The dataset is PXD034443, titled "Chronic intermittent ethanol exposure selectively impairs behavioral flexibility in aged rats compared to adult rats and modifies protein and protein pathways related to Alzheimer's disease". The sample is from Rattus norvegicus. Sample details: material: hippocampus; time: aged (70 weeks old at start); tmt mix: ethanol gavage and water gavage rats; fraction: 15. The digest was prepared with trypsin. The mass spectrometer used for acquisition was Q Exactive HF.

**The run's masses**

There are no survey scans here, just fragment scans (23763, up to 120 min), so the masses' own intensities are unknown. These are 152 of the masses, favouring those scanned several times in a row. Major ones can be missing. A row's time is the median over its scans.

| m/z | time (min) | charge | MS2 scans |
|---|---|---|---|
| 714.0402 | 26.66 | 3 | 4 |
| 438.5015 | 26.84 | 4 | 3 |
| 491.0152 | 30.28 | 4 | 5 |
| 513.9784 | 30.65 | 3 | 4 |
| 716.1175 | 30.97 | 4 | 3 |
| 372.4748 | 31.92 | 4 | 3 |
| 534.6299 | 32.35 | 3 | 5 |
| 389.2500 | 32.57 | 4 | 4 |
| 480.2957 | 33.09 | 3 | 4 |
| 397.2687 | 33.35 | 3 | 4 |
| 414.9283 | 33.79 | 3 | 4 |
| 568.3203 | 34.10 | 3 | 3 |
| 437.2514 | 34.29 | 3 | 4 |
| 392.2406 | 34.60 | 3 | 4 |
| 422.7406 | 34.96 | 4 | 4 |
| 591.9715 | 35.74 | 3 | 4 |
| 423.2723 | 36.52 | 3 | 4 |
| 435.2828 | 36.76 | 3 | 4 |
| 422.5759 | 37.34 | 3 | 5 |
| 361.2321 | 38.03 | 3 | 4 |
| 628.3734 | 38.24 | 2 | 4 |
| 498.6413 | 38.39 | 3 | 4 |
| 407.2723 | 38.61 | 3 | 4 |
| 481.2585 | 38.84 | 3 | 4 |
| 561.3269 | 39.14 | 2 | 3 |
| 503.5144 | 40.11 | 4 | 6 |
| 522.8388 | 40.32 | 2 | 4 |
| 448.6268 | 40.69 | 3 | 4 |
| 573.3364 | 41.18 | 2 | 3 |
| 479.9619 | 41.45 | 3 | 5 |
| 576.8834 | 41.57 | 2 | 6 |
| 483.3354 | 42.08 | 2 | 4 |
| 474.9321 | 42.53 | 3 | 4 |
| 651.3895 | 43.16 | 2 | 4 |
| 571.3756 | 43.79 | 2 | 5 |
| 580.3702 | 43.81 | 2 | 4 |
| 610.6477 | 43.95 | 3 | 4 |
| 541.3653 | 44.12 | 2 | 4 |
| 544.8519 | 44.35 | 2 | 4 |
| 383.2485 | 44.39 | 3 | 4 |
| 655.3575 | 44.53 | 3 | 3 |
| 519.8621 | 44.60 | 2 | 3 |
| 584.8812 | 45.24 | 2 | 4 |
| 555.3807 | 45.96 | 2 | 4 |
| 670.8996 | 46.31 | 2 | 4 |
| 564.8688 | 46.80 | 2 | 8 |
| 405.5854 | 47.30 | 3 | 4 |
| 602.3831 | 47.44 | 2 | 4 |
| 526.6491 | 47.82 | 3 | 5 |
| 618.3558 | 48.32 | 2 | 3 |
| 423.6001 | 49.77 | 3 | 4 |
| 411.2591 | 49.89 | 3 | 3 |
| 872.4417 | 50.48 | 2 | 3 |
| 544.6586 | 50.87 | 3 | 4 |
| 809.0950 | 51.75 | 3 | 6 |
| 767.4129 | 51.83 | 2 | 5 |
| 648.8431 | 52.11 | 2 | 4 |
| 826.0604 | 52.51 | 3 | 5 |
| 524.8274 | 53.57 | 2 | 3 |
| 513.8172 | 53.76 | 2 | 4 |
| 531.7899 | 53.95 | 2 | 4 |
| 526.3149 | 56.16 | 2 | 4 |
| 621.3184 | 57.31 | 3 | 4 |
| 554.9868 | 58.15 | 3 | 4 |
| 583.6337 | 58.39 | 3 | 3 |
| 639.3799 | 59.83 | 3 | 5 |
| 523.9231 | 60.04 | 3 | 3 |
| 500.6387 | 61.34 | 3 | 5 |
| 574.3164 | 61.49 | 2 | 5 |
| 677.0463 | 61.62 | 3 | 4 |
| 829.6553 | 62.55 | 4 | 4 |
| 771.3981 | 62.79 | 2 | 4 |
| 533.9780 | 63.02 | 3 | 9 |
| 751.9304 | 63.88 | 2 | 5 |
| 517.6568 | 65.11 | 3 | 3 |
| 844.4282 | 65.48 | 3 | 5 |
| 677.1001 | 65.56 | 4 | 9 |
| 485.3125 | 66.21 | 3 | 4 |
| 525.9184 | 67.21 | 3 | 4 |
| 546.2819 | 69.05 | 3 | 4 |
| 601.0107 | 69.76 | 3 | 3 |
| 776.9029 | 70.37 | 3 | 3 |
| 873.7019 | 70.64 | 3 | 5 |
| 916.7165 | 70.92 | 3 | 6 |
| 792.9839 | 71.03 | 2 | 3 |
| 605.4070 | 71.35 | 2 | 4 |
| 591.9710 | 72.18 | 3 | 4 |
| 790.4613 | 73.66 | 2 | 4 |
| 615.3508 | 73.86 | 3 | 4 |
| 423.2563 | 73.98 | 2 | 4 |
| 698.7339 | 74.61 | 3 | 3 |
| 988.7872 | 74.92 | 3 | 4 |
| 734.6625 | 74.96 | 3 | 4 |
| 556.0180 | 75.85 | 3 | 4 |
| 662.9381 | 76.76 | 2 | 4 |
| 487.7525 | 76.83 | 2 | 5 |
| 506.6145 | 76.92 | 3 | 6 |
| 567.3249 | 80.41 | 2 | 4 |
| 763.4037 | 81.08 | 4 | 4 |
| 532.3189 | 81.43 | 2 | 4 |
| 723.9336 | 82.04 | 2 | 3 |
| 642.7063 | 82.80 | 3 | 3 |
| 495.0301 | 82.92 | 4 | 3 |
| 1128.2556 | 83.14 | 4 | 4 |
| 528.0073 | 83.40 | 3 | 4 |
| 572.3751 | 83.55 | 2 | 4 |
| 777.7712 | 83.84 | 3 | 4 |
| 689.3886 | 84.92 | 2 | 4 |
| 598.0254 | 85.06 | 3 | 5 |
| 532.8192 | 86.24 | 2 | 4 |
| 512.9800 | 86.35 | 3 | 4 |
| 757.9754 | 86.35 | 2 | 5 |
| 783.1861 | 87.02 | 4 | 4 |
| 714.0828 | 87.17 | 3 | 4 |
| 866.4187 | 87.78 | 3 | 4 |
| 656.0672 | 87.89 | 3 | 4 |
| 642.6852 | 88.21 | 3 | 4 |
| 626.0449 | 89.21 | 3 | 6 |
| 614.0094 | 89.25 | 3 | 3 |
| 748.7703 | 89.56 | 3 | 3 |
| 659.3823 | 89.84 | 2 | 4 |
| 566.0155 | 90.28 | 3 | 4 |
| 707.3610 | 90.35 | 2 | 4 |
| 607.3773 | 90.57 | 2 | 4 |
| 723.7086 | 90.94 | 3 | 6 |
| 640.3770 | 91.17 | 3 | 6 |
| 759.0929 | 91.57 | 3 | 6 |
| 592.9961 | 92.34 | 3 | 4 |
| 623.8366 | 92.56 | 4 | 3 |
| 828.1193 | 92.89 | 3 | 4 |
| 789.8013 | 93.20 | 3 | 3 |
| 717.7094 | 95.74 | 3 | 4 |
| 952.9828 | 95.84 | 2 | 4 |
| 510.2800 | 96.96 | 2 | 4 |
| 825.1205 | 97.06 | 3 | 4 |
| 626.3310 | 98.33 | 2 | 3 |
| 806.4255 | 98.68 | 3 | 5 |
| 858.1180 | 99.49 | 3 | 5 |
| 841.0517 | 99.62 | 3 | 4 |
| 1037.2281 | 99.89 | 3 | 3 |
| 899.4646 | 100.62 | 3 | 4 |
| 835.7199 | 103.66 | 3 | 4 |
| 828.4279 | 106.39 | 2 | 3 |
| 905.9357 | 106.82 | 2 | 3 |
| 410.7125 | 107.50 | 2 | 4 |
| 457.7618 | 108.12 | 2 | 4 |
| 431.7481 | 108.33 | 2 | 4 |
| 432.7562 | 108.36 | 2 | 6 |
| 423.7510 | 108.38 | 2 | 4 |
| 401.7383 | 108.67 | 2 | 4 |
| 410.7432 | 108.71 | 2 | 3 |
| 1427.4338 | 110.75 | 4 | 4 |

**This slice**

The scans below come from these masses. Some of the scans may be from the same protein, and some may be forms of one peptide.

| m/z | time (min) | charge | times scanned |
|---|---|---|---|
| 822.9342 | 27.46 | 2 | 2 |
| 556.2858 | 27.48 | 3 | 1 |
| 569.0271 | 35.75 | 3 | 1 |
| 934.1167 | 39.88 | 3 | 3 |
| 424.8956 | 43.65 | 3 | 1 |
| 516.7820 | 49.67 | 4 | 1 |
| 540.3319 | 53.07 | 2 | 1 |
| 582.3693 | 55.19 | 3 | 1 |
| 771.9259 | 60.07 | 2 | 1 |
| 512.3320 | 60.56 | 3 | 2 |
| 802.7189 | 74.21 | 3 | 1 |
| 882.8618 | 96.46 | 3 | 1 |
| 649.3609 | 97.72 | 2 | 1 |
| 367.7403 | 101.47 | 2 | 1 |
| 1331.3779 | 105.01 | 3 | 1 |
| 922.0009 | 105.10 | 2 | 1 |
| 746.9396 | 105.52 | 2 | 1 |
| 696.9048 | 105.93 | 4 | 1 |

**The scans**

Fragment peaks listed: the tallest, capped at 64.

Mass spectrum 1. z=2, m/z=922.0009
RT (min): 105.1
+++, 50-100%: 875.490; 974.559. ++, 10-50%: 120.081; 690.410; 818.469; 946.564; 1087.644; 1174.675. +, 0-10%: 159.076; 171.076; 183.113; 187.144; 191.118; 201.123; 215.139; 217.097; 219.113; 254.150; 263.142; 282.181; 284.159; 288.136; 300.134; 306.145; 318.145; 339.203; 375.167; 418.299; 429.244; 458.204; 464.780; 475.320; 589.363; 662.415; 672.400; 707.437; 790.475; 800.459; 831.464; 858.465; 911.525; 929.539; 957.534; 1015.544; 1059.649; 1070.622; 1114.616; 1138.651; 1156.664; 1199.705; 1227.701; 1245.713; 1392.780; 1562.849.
Fragment annotation: 263.142 y(2), 418.299 b(1), 475.320 b(2), 589.363 b(3), 690.410 b(4), 818.469 b(5), 875.490 b(6), 974.559 b(7), 1087.644 b(8), 1174.675 b(9), 1245.713 b(10), 1392.780 b(11), 672.400 b(4)-H2O, 800.459 b(5)-H2O, 858.465 b(6)-NH3, 957.534 b(7)-NH3, 1070.622 b(8)-NH3, 1156.664 b(9)-H2O, 1227.701 b(10)-H2O, 1562.849 b(13)-H2O, 662.415 a(4), 790.475 a(5), 946.564 a(7), 1059.649 a(8), 159.076 int SA, 183.113 int IS-H2O, 187.144 int TI-CO, 191.118 int AF-CO, 201.123 int IS, 215.139 int TI, 219.113 int AF, 288.136 int SAF-H2O, 306.145 int SAF, 120.081 F immonium
Best candidate: [+304.2071]-LGNTQGVISAFSTIM
Certainty: near certain, 99%
From: ATP synthase peripheral stalk subunit OSCP, mitochondrial (Atp5po, Q06647)

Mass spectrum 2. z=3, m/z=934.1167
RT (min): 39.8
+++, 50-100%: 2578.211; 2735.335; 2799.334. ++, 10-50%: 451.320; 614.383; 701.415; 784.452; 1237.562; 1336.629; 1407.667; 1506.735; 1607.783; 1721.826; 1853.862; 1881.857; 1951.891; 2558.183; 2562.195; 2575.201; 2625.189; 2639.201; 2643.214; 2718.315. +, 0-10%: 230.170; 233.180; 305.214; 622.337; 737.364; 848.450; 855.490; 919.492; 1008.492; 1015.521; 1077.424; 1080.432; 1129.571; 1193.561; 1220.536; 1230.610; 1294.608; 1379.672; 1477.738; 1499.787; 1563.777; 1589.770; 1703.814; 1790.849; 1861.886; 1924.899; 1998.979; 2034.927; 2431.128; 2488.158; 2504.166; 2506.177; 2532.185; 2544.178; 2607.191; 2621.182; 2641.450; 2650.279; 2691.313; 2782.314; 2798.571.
Fragment annotation: 451.320 y(1), 614.383 y(2), 701.415 y(3), 848.450 y(4), 919.492 y(5), 1193.561 y(7), 1294.608 y(8), 1563.777 y(11), 622.337 b(3), 737.364 b(4), 1008.492 b(6), 1237.562 b(8), 1336.629 b(9), 1407.667 b(10), 1506.735 b(11), 1607.783 b(12), 1721.826 b(13), 1881.857 b(14), 784.452 y(4)-CH4SO, 855.490 y(5)-CH4SO, 1015.521 y(6)-CH4SO, 1129.571 y(7)-CH4SO, 1230.610 y(8)-CH4SO, 1499.787 y(11)-CH4SO, 1220.536 b(8)-NH3, 1589.770 b(12)-H2O, 1703.814 b(13)-H2O, 1379.672 a(10), 1853.862 a(14), 305.214 intact tag
Best candidate: [+304.2071]-STEDRDNDVAVTNC[+57.0215]AM[+15.9949]SYK[+304.2071]
Certainty: near certain, 99%
From: Tenascin-R (Tnr, Q05546)

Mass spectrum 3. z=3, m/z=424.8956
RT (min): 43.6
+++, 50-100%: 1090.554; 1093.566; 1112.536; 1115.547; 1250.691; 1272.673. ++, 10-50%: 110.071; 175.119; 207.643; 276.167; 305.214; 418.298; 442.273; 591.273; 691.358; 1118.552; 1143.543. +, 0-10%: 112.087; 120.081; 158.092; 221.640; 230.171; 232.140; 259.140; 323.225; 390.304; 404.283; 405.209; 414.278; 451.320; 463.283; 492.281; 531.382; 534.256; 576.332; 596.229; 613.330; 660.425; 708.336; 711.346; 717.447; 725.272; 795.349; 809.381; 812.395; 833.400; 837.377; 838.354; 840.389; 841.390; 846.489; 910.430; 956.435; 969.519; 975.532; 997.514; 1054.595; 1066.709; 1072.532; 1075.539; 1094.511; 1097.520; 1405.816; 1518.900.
Fragment annotation: no assignments
Best candidate: unassigned

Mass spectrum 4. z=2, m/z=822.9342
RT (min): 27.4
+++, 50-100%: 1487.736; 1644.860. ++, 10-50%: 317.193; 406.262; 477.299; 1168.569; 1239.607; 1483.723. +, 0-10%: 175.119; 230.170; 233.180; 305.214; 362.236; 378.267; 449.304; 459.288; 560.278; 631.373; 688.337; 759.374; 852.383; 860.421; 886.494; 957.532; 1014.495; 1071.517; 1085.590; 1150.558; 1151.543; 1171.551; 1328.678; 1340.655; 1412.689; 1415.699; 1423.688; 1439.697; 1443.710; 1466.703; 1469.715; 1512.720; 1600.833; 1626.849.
Fragment annotation: 175.119 y(1), 317.193 y(3), 560.278 y(6), 688.337 y(7), 759.374 y(8), 860.421 y(9), 1014.495 y(11), 1071.517 y(12), 1168.569 y(13), 1239.607 y(14), 406.262 b(1), 477.299 b(2), 631.373 b(4), 886.494 b(7), 957.532 b(8), 1085.590 b(9), 1328.678 b(12), 1150.558 y(13)-H2O, 1151.543 y(13)-NH3, 459.288 b(2)-H2O, 378.267 a(1), 449.304 a(2), 1644.860 precursor, 305.214 intact tag
Best candidate: [+304.2071]-TAPGPGTAQAGDAAR
Certainty: near certain, 99%
From: Synaptogyrin 3 (Syngr3, D4ABK1)

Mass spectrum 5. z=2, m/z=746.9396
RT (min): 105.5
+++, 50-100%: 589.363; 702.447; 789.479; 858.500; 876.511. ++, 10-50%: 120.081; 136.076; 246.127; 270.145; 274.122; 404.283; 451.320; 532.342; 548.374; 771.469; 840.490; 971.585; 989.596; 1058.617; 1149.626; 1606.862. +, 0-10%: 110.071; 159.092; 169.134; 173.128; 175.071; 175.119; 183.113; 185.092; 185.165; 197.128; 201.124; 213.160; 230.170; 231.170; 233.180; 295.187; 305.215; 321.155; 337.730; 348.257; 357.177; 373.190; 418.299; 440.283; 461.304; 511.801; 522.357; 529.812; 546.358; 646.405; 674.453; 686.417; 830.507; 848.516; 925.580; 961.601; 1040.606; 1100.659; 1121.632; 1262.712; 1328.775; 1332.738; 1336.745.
Fragment annotation: 231.170 y(2), 404.283 b(1), 461.304 b(2), 532.342 b(3), 589.363 b(4), 702.447 b(5), 789.479 b(6), 876.511 b(7), 989.596 b(8), 1149.626 b(9), 1262.712 b(10), 213.160 y(2)-H2O, 771.469 b(6)-H2O, 858.500 b(7)-H2O, 971.585 b(8)-H2O, 674.453 a(5), 848.516 a(7), 961.601 a(8), 1121.632 a(9), 173.128 int LS-CO, 175.071 int SS, 183.113 int LS-H2O, 201.124 int LS, 246.127 int LC[+57.0215]-CO, 274.122 int LC[+57.0215], 373.190 int C[+57.0215]LV, 305.215 intact tag
Best candidate: [+304.2071]-VGAGLSSLC[+57.0215]LVL
Certainty: near certain, 99%
From: Putative hydrolase DDAH2 (Ddah2, Q6MG60)

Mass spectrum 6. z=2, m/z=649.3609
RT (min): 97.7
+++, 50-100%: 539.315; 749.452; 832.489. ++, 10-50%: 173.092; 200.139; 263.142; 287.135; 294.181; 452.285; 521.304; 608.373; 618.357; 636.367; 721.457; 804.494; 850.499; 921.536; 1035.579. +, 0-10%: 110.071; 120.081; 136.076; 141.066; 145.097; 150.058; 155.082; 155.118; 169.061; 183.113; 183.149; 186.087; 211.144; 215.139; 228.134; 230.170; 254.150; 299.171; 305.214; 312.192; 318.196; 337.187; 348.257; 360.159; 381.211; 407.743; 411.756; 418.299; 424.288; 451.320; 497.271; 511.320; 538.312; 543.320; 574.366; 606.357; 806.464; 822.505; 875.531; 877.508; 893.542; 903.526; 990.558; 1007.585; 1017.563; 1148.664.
Fragment annotation: 150.058 y(1), 263.142 y(2), 452.285 b(1), 539.315 b(2), 636.367 b(3), 749.452 b(4), 850.499 b(5), 921.536 b(6), 1035.579 b(7), 1148.664 b(8), 360.159 y(3)-NH3, 521.304 b(2)-H2O, 618.357 b(3)-H2O, 832.489 b(5)-H2O, 903.526 b(6)-H2O, 1017.563 b(7)-H2O, 424.288 a(1), 511.320 a(2), 608.373 a(3), 721.457 a(4), 822.505 a(5), 893.542 a(6), 1007.585 a(7), 145.097 int TA-CO, 155.082 int TA-H2O, 173.092 int TA, 183.149 int PL-CO, 186.087 int AN, 200.139 int NL-CO, 211.144 int PL, 215.139 int LT, 228.134 int NL, 287.135 int TAN, 294.181 int PLT-H2O, 299.171 int ANL, 312.192 int PLT, 497.271 int PLTAN, 120.081 F immonium, 305.214 intact tag
Best candidate: [+304.2071]-FSPLTANLM
Certainty: near certain, 99%
From: ATP synthase peripheral stalk subunit OSCP, mitochondrial (Atp5po, Q06647)

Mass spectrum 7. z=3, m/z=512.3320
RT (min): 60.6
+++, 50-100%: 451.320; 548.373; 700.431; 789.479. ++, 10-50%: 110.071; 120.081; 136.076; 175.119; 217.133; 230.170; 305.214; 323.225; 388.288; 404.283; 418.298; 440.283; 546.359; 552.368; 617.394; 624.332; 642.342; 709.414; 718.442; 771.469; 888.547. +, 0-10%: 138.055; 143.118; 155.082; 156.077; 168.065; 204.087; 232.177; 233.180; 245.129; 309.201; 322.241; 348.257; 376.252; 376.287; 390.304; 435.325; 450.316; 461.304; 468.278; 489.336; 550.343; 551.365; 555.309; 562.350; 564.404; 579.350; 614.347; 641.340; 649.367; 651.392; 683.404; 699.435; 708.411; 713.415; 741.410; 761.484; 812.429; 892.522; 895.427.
Fragment annotation: 451.320 y(1), 548.373 y(2), 418.298 b(1), 546.359 b(2), 617.394 b(3), 718.442 b(4), 789.479 b(5), 888.547 b(6), 550.343 y(8)-H2O 2+, 700.431 b(4)-H2O, 771.469 b(5)-H2O, 390.304 a(1), 761.484 a(5), 305.214 intact tag
Best candidate: [+304.2071]-LQATAVVPK[+304.2071]
Certainty: near certain, 99%
From: Amyloid beta precursor protein binding family B member 1 (Apbb1, P46933)

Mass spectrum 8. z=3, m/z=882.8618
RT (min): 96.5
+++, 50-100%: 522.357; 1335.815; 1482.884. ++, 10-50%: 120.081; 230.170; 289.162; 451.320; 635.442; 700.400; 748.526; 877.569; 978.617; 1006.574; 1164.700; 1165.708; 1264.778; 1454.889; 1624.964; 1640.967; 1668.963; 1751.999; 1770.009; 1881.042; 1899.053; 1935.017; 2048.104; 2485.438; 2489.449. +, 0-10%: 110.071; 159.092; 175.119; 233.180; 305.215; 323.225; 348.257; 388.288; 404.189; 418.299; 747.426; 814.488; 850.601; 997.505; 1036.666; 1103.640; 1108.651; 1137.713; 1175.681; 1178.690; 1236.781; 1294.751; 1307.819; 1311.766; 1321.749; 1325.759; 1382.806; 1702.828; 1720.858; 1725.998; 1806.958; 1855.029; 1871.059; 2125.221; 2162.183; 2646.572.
Fragment annotation: 451.320 y(1), 522.357 y(2), 635.442 y(3), 748.526 y(4), 877.569 y(5), 978.617 y(6), 1164.700 y(7), 1311.766 y(8), 1382.806 y(9), 418.299 b(1), 850.601 b(2), 1036.666 b(4), 1165.708 b(5), 1264.778 b(6), 1335.815 b(7), 1482.884 b(8), 1668.963 b(9), 1770.009 b(10), 1899.053 b(11), 1006.574 b(12) 2+, 2125.221 b(13), 1751.999 b(10)-H2O, 1881.042 b(11)-H2O, 1137.713 a(5), 1236.781 a(6), 1307.819 a(7), 1454.889 a(8), 1640.967 a(9), 1871.059 a(11), 2646.572 precursor, 120.081 F immonium, 159.092 W immonium, 305.215 intact tag
Best candidate: [+304.2071]-LK[+304.2071]GEEVAFWTELLAK[+304.2071]
Certainty: near certain, 99%
From: Carboxylesterase 1C (Ces1c, P10959)

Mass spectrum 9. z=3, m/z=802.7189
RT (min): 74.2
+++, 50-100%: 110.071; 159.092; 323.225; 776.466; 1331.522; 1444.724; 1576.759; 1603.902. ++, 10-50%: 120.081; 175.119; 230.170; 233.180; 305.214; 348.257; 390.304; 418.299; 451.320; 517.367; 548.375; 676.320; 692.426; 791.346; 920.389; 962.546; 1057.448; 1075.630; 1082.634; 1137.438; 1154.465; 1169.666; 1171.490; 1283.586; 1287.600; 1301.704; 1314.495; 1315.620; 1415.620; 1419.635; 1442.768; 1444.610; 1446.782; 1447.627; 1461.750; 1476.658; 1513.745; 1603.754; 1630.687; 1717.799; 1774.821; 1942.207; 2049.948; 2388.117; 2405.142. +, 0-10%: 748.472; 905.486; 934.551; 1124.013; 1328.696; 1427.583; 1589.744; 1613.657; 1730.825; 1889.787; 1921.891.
Fragment annotation: 175.119 y(1), 676.320 y(5), 791.346 y(6), 920.389 y(7), 1057.448 y(8), 1171.490 y(9), 1331.522 y(10), 1444.610 y(11), 1630.687 y(12), 1889.787 y(14), 418.299 b(1), 517.367 b(2), 776.466 b(4), 962.546 b(5), 1075.630 b(6), 1730.825 b(11), 1154.465 y(9)-NH3, 1314.495 y(10)-NH3, 1427.583 y(11)-NH3, 1613.657 y(12)-NH3, 390.304 a(1), 748.472 a(4), 934.551 a(5), 110.071 H immonium, 159.092 W immonium, 305.214 intact tag
Best candidate: [+304.2071]-LVMQWLC[+57.0215]NHEDQNMQR
Certainty: near certain, 99%
From: Zyg-11 family member B, cell cycle regulator (Zyg11b, F1M8P2)

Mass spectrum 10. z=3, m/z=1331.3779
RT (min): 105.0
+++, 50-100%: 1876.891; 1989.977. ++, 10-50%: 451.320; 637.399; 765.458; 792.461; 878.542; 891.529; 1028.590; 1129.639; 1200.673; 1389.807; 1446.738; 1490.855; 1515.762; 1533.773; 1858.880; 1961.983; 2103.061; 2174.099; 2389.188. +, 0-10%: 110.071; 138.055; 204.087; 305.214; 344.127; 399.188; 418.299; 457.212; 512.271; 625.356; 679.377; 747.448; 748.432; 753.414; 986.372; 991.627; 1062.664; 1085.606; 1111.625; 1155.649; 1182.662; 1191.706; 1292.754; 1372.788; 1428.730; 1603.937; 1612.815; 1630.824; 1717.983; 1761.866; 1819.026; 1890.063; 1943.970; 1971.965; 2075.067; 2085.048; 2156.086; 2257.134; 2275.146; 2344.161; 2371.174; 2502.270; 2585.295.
Fragment annotation: 451.320 y(1), 637.399 y(2), 765.458 y(3), 878.542 y(4), 991.627 y(5), 1062.664 y(6), 1191.706 y(7), 1292.754 y(8), 1389.807 y(9), 1490.855 y(10), 1603.937 y(11), 1717.983 y(12), 1819.026 y(13), 1890.063 y(14), 418.299 b(1), 679.377 b(3), 792.461 b(4), 891.529 b(5), 1028.590 b(6), 1129.639 b(7), 1200.673 b(8), 1446.738 b(10), 1533.773 b(11), 1630.824 b(12), 1761.866 b(13), 1876.891 b(14), 1989.977 b(15), 2103.061 b(16), 2174.099 b(17), 2275.146 b(18), 2389.188 b(19), 2502.270 b(20), 747.448 y(3)-H2O, 748.432 y(3)-NH3, 1372.788 y(9)-NH3, 1111.625 b(7)-H2O, 1182.662 b(8)-H2O, 1428.730 b(10)-H2O, 1515.762 b(11)-H2O, 1612.815 b(12)-H2O, 1858.880 b(14)-H2O, 1971.965 b(15)-H2O, 2085.048 b(16)-H2O, 2156.086 b(17)-H2O, 2257.134 b(18)-H2O, 2371.174 b(19)-H2O, 2585.295 b(21)-H2O, 1961.983 a(15), 2075.067 a(16), 344.127 int PMD, 399.188 int PTEA, 457.212 int PMDL, 512.271 int PTEAL, 625.356 int PTEALL, 110.071 H immonium, 305.214 intact tag
Best candidate: [+304.2071]-IC[+57.0215]TLVHTAMDSPMDLIATNITPTEALLQWK[+304.2071]
Certainty: near certain, 99%
From: Tenascin-R (Tnr, Q05546)

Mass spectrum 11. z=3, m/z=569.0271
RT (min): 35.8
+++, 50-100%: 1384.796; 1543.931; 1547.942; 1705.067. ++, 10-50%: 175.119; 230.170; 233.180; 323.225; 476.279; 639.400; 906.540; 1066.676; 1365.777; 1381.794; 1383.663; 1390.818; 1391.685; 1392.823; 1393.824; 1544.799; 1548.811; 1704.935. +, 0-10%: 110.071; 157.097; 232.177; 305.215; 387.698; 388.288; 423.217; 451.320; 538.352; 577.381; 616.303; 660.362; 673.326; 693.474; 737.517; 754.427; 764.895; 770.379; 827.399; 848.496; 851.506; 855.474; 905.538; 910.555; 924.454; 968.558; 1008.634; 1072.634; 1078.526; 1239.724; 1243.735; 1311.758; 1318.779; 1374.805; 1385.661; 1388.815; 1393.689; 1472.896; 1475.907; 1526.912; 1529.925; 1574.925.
Fragment annotation: 451.320 y(1), 538.352 y(2), 639.400 y(3), 754.427 y(4), 855.474 y(5), 968.558 y(6), 737.517 b(1), 1066.676 b(4), 1705.067 precursor, 305.215 intact tag
Best candidate: [+304.2071]-K[+304.2071]LTDTSK[+304.2071]
Certainty: very likely, 90%
From: Cell division cycle and apoptosis regulator protein 1 (Ccar1, D4A2P1)

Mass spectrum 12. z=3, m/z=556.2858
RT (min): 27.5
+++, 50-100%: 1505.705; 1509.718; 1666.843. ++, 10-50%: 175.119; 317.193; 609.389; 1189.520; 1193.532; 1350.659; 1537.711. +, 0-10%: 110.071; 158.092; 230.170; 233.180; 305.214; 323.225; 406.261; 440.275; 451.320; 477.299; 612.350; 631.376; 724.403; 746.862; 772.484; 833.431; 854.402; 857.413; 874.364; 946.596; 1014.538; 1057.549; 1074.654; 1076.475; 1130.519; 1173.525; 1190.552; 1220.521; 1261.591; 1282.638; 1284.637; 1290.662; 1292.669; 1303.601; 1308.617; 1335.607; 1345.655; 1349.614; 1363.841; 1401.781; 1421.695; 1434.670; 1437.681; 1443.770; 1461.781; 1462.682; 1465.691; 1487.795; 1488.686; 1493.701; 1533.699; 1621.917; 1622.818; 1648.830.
Fragment annotation: 175.119 y(1), 317.193 y(3), 1190.552 y(13), 1261.591 y(14), 406.261 b(1), 477.299 b(2), 631.376 b(4), 1350.659 b(12), 1421.695 b(13), 158.092 y(1)-NH3, 1076.475 y(12)-NH3, 1173.525 y(13)-NH3, 1666.843 precursor, 305.214 intact tag
Best candidate: [+304.2071]-TAPGPGTAQAGDAAR with a sodium ion in place of a proton (+21.982 Da); the site is not settled
Certainty: toss-up, 40%
From: Synaptogyrin 3 (Syngr3, D4ABK1), if the peptide is right

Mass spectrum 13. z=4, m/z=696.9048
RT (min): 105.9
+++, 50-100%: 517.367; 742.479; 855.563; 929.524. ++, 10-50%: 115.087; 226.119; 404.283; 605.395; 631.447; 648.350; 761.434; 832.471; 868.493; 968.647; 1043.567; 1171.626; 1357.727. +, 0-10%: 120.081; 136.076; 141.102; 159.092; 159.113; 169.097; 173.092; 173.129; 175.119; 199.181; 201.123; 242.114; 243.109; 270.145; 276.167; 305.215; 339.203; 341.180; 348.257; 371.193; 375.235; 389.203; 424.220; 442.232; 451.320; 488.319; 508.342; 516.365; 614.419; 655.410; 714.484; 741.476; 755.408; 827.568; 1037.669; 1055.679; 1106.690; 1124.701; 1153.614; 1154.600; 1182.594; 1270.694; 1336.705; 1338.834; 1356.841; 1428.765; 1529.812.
Fragment annotation: 175.119 y(1), 276.167 y(2), 375.235 y(3), 488.319 y(4), 648.350 y(5), 761.434 y(6), 832.471 y(7), 929.524 y(8), 1043.567 y(9), 1171.626 y(10), 1270.694 y(11), 1357.727 y(12), 1428.765 y(13), 1529.812 y(14), 404.283 b(1), 517.367 b(2), 614.419 b(3), 742.479 b(4), 855.563 b(5), 968.647 b(6), 1055.679 b(7), 1356.841 b(10), 1153.614 y(10)-H2O, 1154.600 y(10)-NH3, 1037.669 b(7)-H2O, 1124.701 b(8)-H2O, 1338.834 b(10)-H2O, 714.484 a(4), 827.568 a(5), 141.102 int PA-CO, 169.097 int PA, 173.092 int TA, 173.129 int IS-CO, 201.123 int IS, 226.119 int PQ, 243.109 int QN, 339.203 int LPQ, 389.203 int SSIT, 305.215 intact tag
Best candidate: [+304.2071]-VLPQLISSITASVQNPALC[+57.0215]LVTR
Certainty: near certain, 99%
From: Stalled ribosome sensor GCN1 (Gcn1, F1LRI5)

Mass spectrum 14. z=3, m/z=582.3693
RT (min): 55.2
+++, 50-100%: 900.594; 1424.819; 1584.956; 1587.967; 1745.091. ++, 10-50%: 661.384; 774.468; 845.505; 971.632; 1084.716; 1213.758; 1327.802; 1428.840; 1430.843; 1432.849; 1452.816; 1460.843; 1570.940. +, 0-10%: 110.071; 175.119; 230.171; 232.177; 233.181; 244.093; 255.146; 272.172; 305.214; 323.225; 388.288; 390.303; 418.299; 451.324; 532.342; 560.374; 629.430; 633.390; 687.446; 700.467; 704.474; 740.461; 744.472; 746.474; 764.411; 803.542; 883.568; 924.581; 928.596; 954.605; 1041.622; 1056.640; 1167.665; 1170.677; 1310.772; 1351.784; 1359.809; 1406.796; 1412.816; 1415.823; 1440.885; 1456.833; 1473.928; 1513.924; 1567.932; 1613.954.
Fragment annotation: 175.119 y(1), 272.172 y(2), 704.474 y(3), 803.542 y(4), 900.594 y(5), 971.632 y(6), 1084.716 y(7), 1213.758 y(8), 1327.802 y(9), 418.299 b(1), 532.342 b(2), 661.384 b(3), 774.468 b(4), 845.505 b(5), 1041.622 b(7), 1473.928 b(8), 255.146 y(2)-NH3, 687.446 y(3)-NH3, 883.568 y(5)-NH3, 954.605 y(6)-NH3, 1310.772 y(9)-NH3, 390.303 a(1), 633.390 a(3), 746.474 a(4), 1745.091 precursor, 629.430 int PVK[+304.2071], 700.467 int APVK[+304.2071], 305.214 intact tag
Best candidate: [+304.2071]-LNELAPVK[+304.2071]PR
Certainty: near certain, 99%
From: High affinity choline transporter 1 (Slc5a7, Q9JMD7)

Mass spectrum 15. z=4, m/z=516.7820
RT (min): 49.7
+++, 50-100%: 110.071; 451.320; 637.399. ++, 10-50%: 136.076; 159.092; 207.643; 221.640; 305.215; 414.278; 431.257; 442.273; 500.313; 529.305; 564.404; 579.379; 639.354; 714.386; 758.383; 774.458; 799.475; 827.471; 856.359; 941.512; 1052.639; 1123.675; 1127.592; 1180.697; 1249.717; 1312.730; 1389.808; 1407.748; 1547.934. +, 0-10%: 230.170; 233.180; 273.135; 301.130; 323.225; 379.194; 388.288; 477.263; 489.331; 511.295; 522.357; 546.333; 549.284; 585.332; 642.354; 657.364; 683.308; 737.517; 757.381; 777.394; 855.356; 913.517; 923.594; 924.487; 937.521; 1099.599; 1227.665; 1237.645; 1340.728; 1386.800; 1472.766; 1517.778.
Fragment annotation: 451.320 y(1), 637.399 y(2), 774.458 y(3), 937.521 y(4), 1237.645 y(6), 1407.748 y(8), 442.273 b(1), 221.640 b(1) 2+, 529.305 b(2), 657.364 b(3), 714.386 b(4), 827.471 b(5), 941.512 b(6), 1127.592 b(7), 511.295 b(2)-H2O, 639.354 b(3)-H2O, 924.487 b(6)-NH3, 414.278 a(1), 799.475 a(5), 913.517 a(6), 1099.599 a(7), 273.135 int NW-CO, 301.130 int NW, 110.071 H immonium, 136.076 Y immonium, 159.092 W immonium, 305.215 intact tag
Best candidate: [+304.2071]-HSQGINWYHWK[+304.2071]
Certainty: near certain, 99%
From: Tenascin-R (Tnr, Q05546)

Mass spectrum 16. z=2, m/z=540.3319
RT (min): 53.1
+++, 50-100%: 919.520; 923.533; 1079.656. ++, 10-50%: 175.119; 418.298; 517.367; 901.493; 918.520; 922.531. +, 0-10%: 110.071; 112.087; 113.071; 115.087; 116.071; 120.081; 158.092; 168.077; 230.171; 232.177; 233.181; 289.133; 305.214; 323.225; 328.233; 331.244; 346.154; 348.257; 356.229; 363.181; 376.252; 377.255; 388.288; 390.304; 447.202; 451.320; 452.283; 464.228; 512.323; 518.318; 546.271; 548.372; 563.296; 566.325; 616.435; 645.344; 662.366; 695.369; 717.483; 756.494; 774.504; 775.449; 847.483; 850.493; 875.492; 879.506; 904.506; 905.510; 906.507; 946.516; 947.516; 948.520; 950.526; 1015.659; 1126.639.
Fragment annotation: 175.119 y(1), 363.181 y(3), 464.228 y(4), 563.296 y(5), 662.366 y(6), 418.298 b(1), 517.367 b(2), 616.435 b(3), 717.483 b(4), 774.504 b(5), 158.092 y(1)-NH3, 289.133 y(2)-NH3, 346.154 y(3)-NH3, 447.202 y(4)-NH3, 546.271 y(5)-NH3, 645.344 y(6)-NH3, 756.494 b(5)-H2O, 390.304 a(1), 1079.656 precursor, 112.087 R-NH3 immonium, 305.214 intact tag
Best candidate: [+304.2071]-LVVTGMR
Certainty: near certain, 99%
From: Zyg-11 family member B, cell cycle regulator (Zyg11b, F1M8P2)

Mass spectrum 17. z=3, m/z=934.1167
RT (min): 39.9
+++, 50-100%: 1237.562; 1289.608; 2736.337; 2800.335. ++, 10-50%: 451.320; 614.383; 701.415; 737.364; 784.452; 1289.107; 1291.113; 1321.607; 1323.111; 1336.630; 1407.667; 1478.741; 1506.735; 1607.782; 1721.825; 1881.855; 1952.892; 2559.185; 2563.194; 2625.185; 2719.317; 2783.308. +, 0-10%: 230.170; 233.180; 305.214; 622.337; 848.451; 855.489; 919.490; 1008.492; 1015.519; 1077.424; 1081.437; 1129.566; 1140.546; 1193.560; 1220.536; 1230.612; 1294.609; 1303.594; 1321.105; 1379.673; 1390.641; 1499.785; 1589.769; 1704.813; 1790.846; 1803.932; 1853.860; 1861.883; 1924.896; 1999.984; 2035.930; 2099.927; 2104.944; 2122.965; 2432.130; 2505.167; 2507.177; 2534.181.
Same precursor as scan 2 and at about the same time. The peaks in common include scan 2's b(14), y(1), y(2), y(3), y(4), y(5), y(7) and y(8).
Fragment annotation: 451.320 y(1), 614.383 y(2), 701.415 y(3), 848.451 y(4), 919.490 y(5), 1193.560 y(7), 1294.609 y(8), 622.337 b(3), 737.364 b(4), 1008.492 b(6), 1237.562 b(8), 1336.630 b(9), 1407.667 b(10), 1506.735 b(11), 1607.782 b(12), 1721.825 b(13), 1881.855 b(14), 1952.892 b(15), 2099.927 b(16), 784.452 y(4)-CH4SO, 855.489 y(5)-CH4SO, 1015.519 y(6)-CH4SO, 1129.566 y(7)-CH4SO, 1230.612 y(8)-CH4SO, 1499.785 y(11)-CH4SO, 1999.984 y(15)-CH4SO, 1220.536 b(8)-NH3, 1390.641 b(10)-NH3, 1589.769 b(12)-H2O, 1704.813 b(13)-NH3, 2035.930 b(16)-CH4SO, 2122.965 b(17)-CH4SO, 1379.673 a(10), 1478.741 a(11), 1853.860 a(14), 1924.896 a(15), 2800.335 precursor, 305.214 intact tag
Best candidate: [+304.2071]-STEDRDNDVAVTNC[+57.0215]AM[+15.9949]SYK[+304.2071]
Certainty: near certain, 99%
From: Tenascin-R (Tnr, Q05546)

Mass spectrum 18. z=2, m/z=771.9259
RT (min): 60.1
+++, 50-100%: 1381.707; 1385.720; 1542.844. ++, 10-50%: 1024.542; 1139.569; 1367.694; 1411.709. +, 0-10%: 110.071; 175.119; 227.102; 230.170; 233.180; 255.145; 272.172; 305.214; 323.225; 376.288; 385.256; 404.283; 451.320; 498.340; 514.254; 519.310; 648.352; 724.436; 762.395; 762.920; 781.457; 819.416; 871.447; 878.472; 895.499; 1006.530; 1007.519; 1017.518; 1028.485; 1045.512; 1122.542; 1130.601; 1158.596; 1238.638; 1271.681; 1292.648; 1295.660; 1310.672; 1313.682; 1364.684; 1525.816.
Fragment annotation: 175.119 y(1), 272.172 y(2), 385.256 y(3), 498.340 y(4), 724.436 y(6), 781.457 y(7), 895.499 y(8), 1024.542 y(9), 1139.569 y(10), 404.283 b(1), 519.310 b(2), 648.352 b(3), 762.395 b(4), 819.416 b(5), 1045.512 b(7), 1158.596 b(8), 1271.681 b(9), 255.145 y(2)-NH3, 878.472 y(8)-NH3, 1006.530 y(9)-H2O, 1007.519 y(9)-NH3, 1122.542 y(10)-NH3, 1028.485 b(7)-NH3, 376.288 a(1), 1017.518 a(7), 1130.601 a(8), 762.920 precursor-H2O 2+, 1542.844 precursor, 305.214 intact tag
Best candidate: [+304.2071]-VDENGPELLPR
Certainty: near certain, 99%
From: Stalled ribosome sensor GCN1 (Gcn1, F1LRI5)

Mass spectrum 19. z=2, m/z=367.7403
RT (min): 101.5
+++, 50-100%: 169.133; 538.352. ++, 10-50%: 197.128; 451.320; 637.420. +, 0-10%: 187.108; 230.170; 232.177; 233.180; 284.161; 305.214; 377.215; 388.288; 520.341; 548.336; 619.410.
Fragment annotation: no assignments
Best candidate: not identified

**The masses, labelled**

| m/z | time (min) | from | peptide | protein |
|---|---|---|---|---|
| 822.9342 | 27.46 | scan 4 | [+304.2071]-TAPGPGTAQAGDAAR | Syngr3 |
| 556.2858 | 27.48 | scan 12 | [+304.2071]-TAPGPGTAQAGDAAR and a sodium ion in place of a proton (+21.982 Da), position not fixed by the fragments (only a guess) | Syngr3, if the peptide is right |
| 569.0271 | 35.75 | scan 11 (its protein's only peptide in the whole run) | [+304.2071]-K[+304.2071]LTDTSK[+304.2071] | Ccar1 (rests on one peptide) |
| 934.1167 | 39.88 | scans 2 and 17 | [+304.2071]-STEDRDNDVAVTNC[+57.0215]AM[+15.9949]SYK[+304.2071] | Tnr |
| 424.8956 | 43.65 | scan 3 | no label | - |
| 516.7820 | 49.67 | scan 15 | [+304.2071]-HSQGINWYHWK[+304.2071] | Tnr |
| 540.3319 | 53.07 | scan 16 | [+304.2071]-LVVTGMR | Zyg11b |
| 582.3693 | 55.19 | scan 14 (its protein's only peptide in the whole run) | [+304.2071]-LNELAPVK[+304.2071]PR | Slc5a7 (rests on one peptide) |
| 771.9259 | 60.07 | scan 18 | [+304.2071]-VDENGPELLPR | Gcn1 |
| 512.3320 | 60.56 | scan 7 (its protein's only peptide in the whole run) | [+304.2071]-LQATAVVPK[+304.2071] | Apbb1 (rests on one peptide) |
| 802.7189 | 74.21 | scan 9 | [+304.2071]-LVMQWLC[+57.0215]NHEDQNMQR | Zyg11b |
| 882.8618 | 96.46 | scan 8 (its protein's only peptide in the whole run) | [+304.2071]-LK[+304.2071]GEEVAFWTELLAK[+304.2071] | Ces1c (rests on one peptide) |
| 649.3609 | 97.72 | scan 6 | [+304.2071]-FSPLTANLM | Atp5po |
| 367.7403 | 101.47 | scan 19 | no label | - |
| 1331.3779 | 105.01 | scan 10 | [+304.2071]-IC[+57.0215]TLVHTAMDSPMDLIATNITPTEALLQWK[+304.2071] | Tnr |
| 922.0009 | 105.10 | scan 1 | [+304.2071]-LGNTQGVISAFSTIM | Atp5po |
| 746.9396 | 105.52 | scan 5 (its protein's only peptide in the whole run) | [+304.2071]-VGAGLSSLC[+57.0215]LVL | Ddah2 (rests on one peptide) |
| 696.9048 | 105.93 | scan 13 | [+304.2071]-VLPQLISSITASVQNPALC[+57.0215]LVTR | Gcn1 |

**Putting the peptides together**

- Scans 1 and 6: 2 peptides of ATP synthase peripheral stalk subunit OSCP, mitochondrial (Atp5po, Q06647). These scans cover residues 101-109 and 118-132 of its 213 residues.
- Scans 2, 10, 15 and 17: 3 peptides of Tenascin-R (Tnr, Q05546). These scans cover residues 943-972, 1275-1293 and 1315-1325 of its 1356 residues.
- Scans 9 and 16: 2 peptides of Zyg-11 family member B, cell cycle regulator (Zyg11b, F1M8P2). These scans cover residues 365-371 and 451-466 of its 744 residues.
- Scans 13 and 18: 2 peptides of Stalled ribosome sensor GCN1 (Gcn1, F1LRI5). These scans cover residues 738-760 and 1027-1037 of its 2671 residues.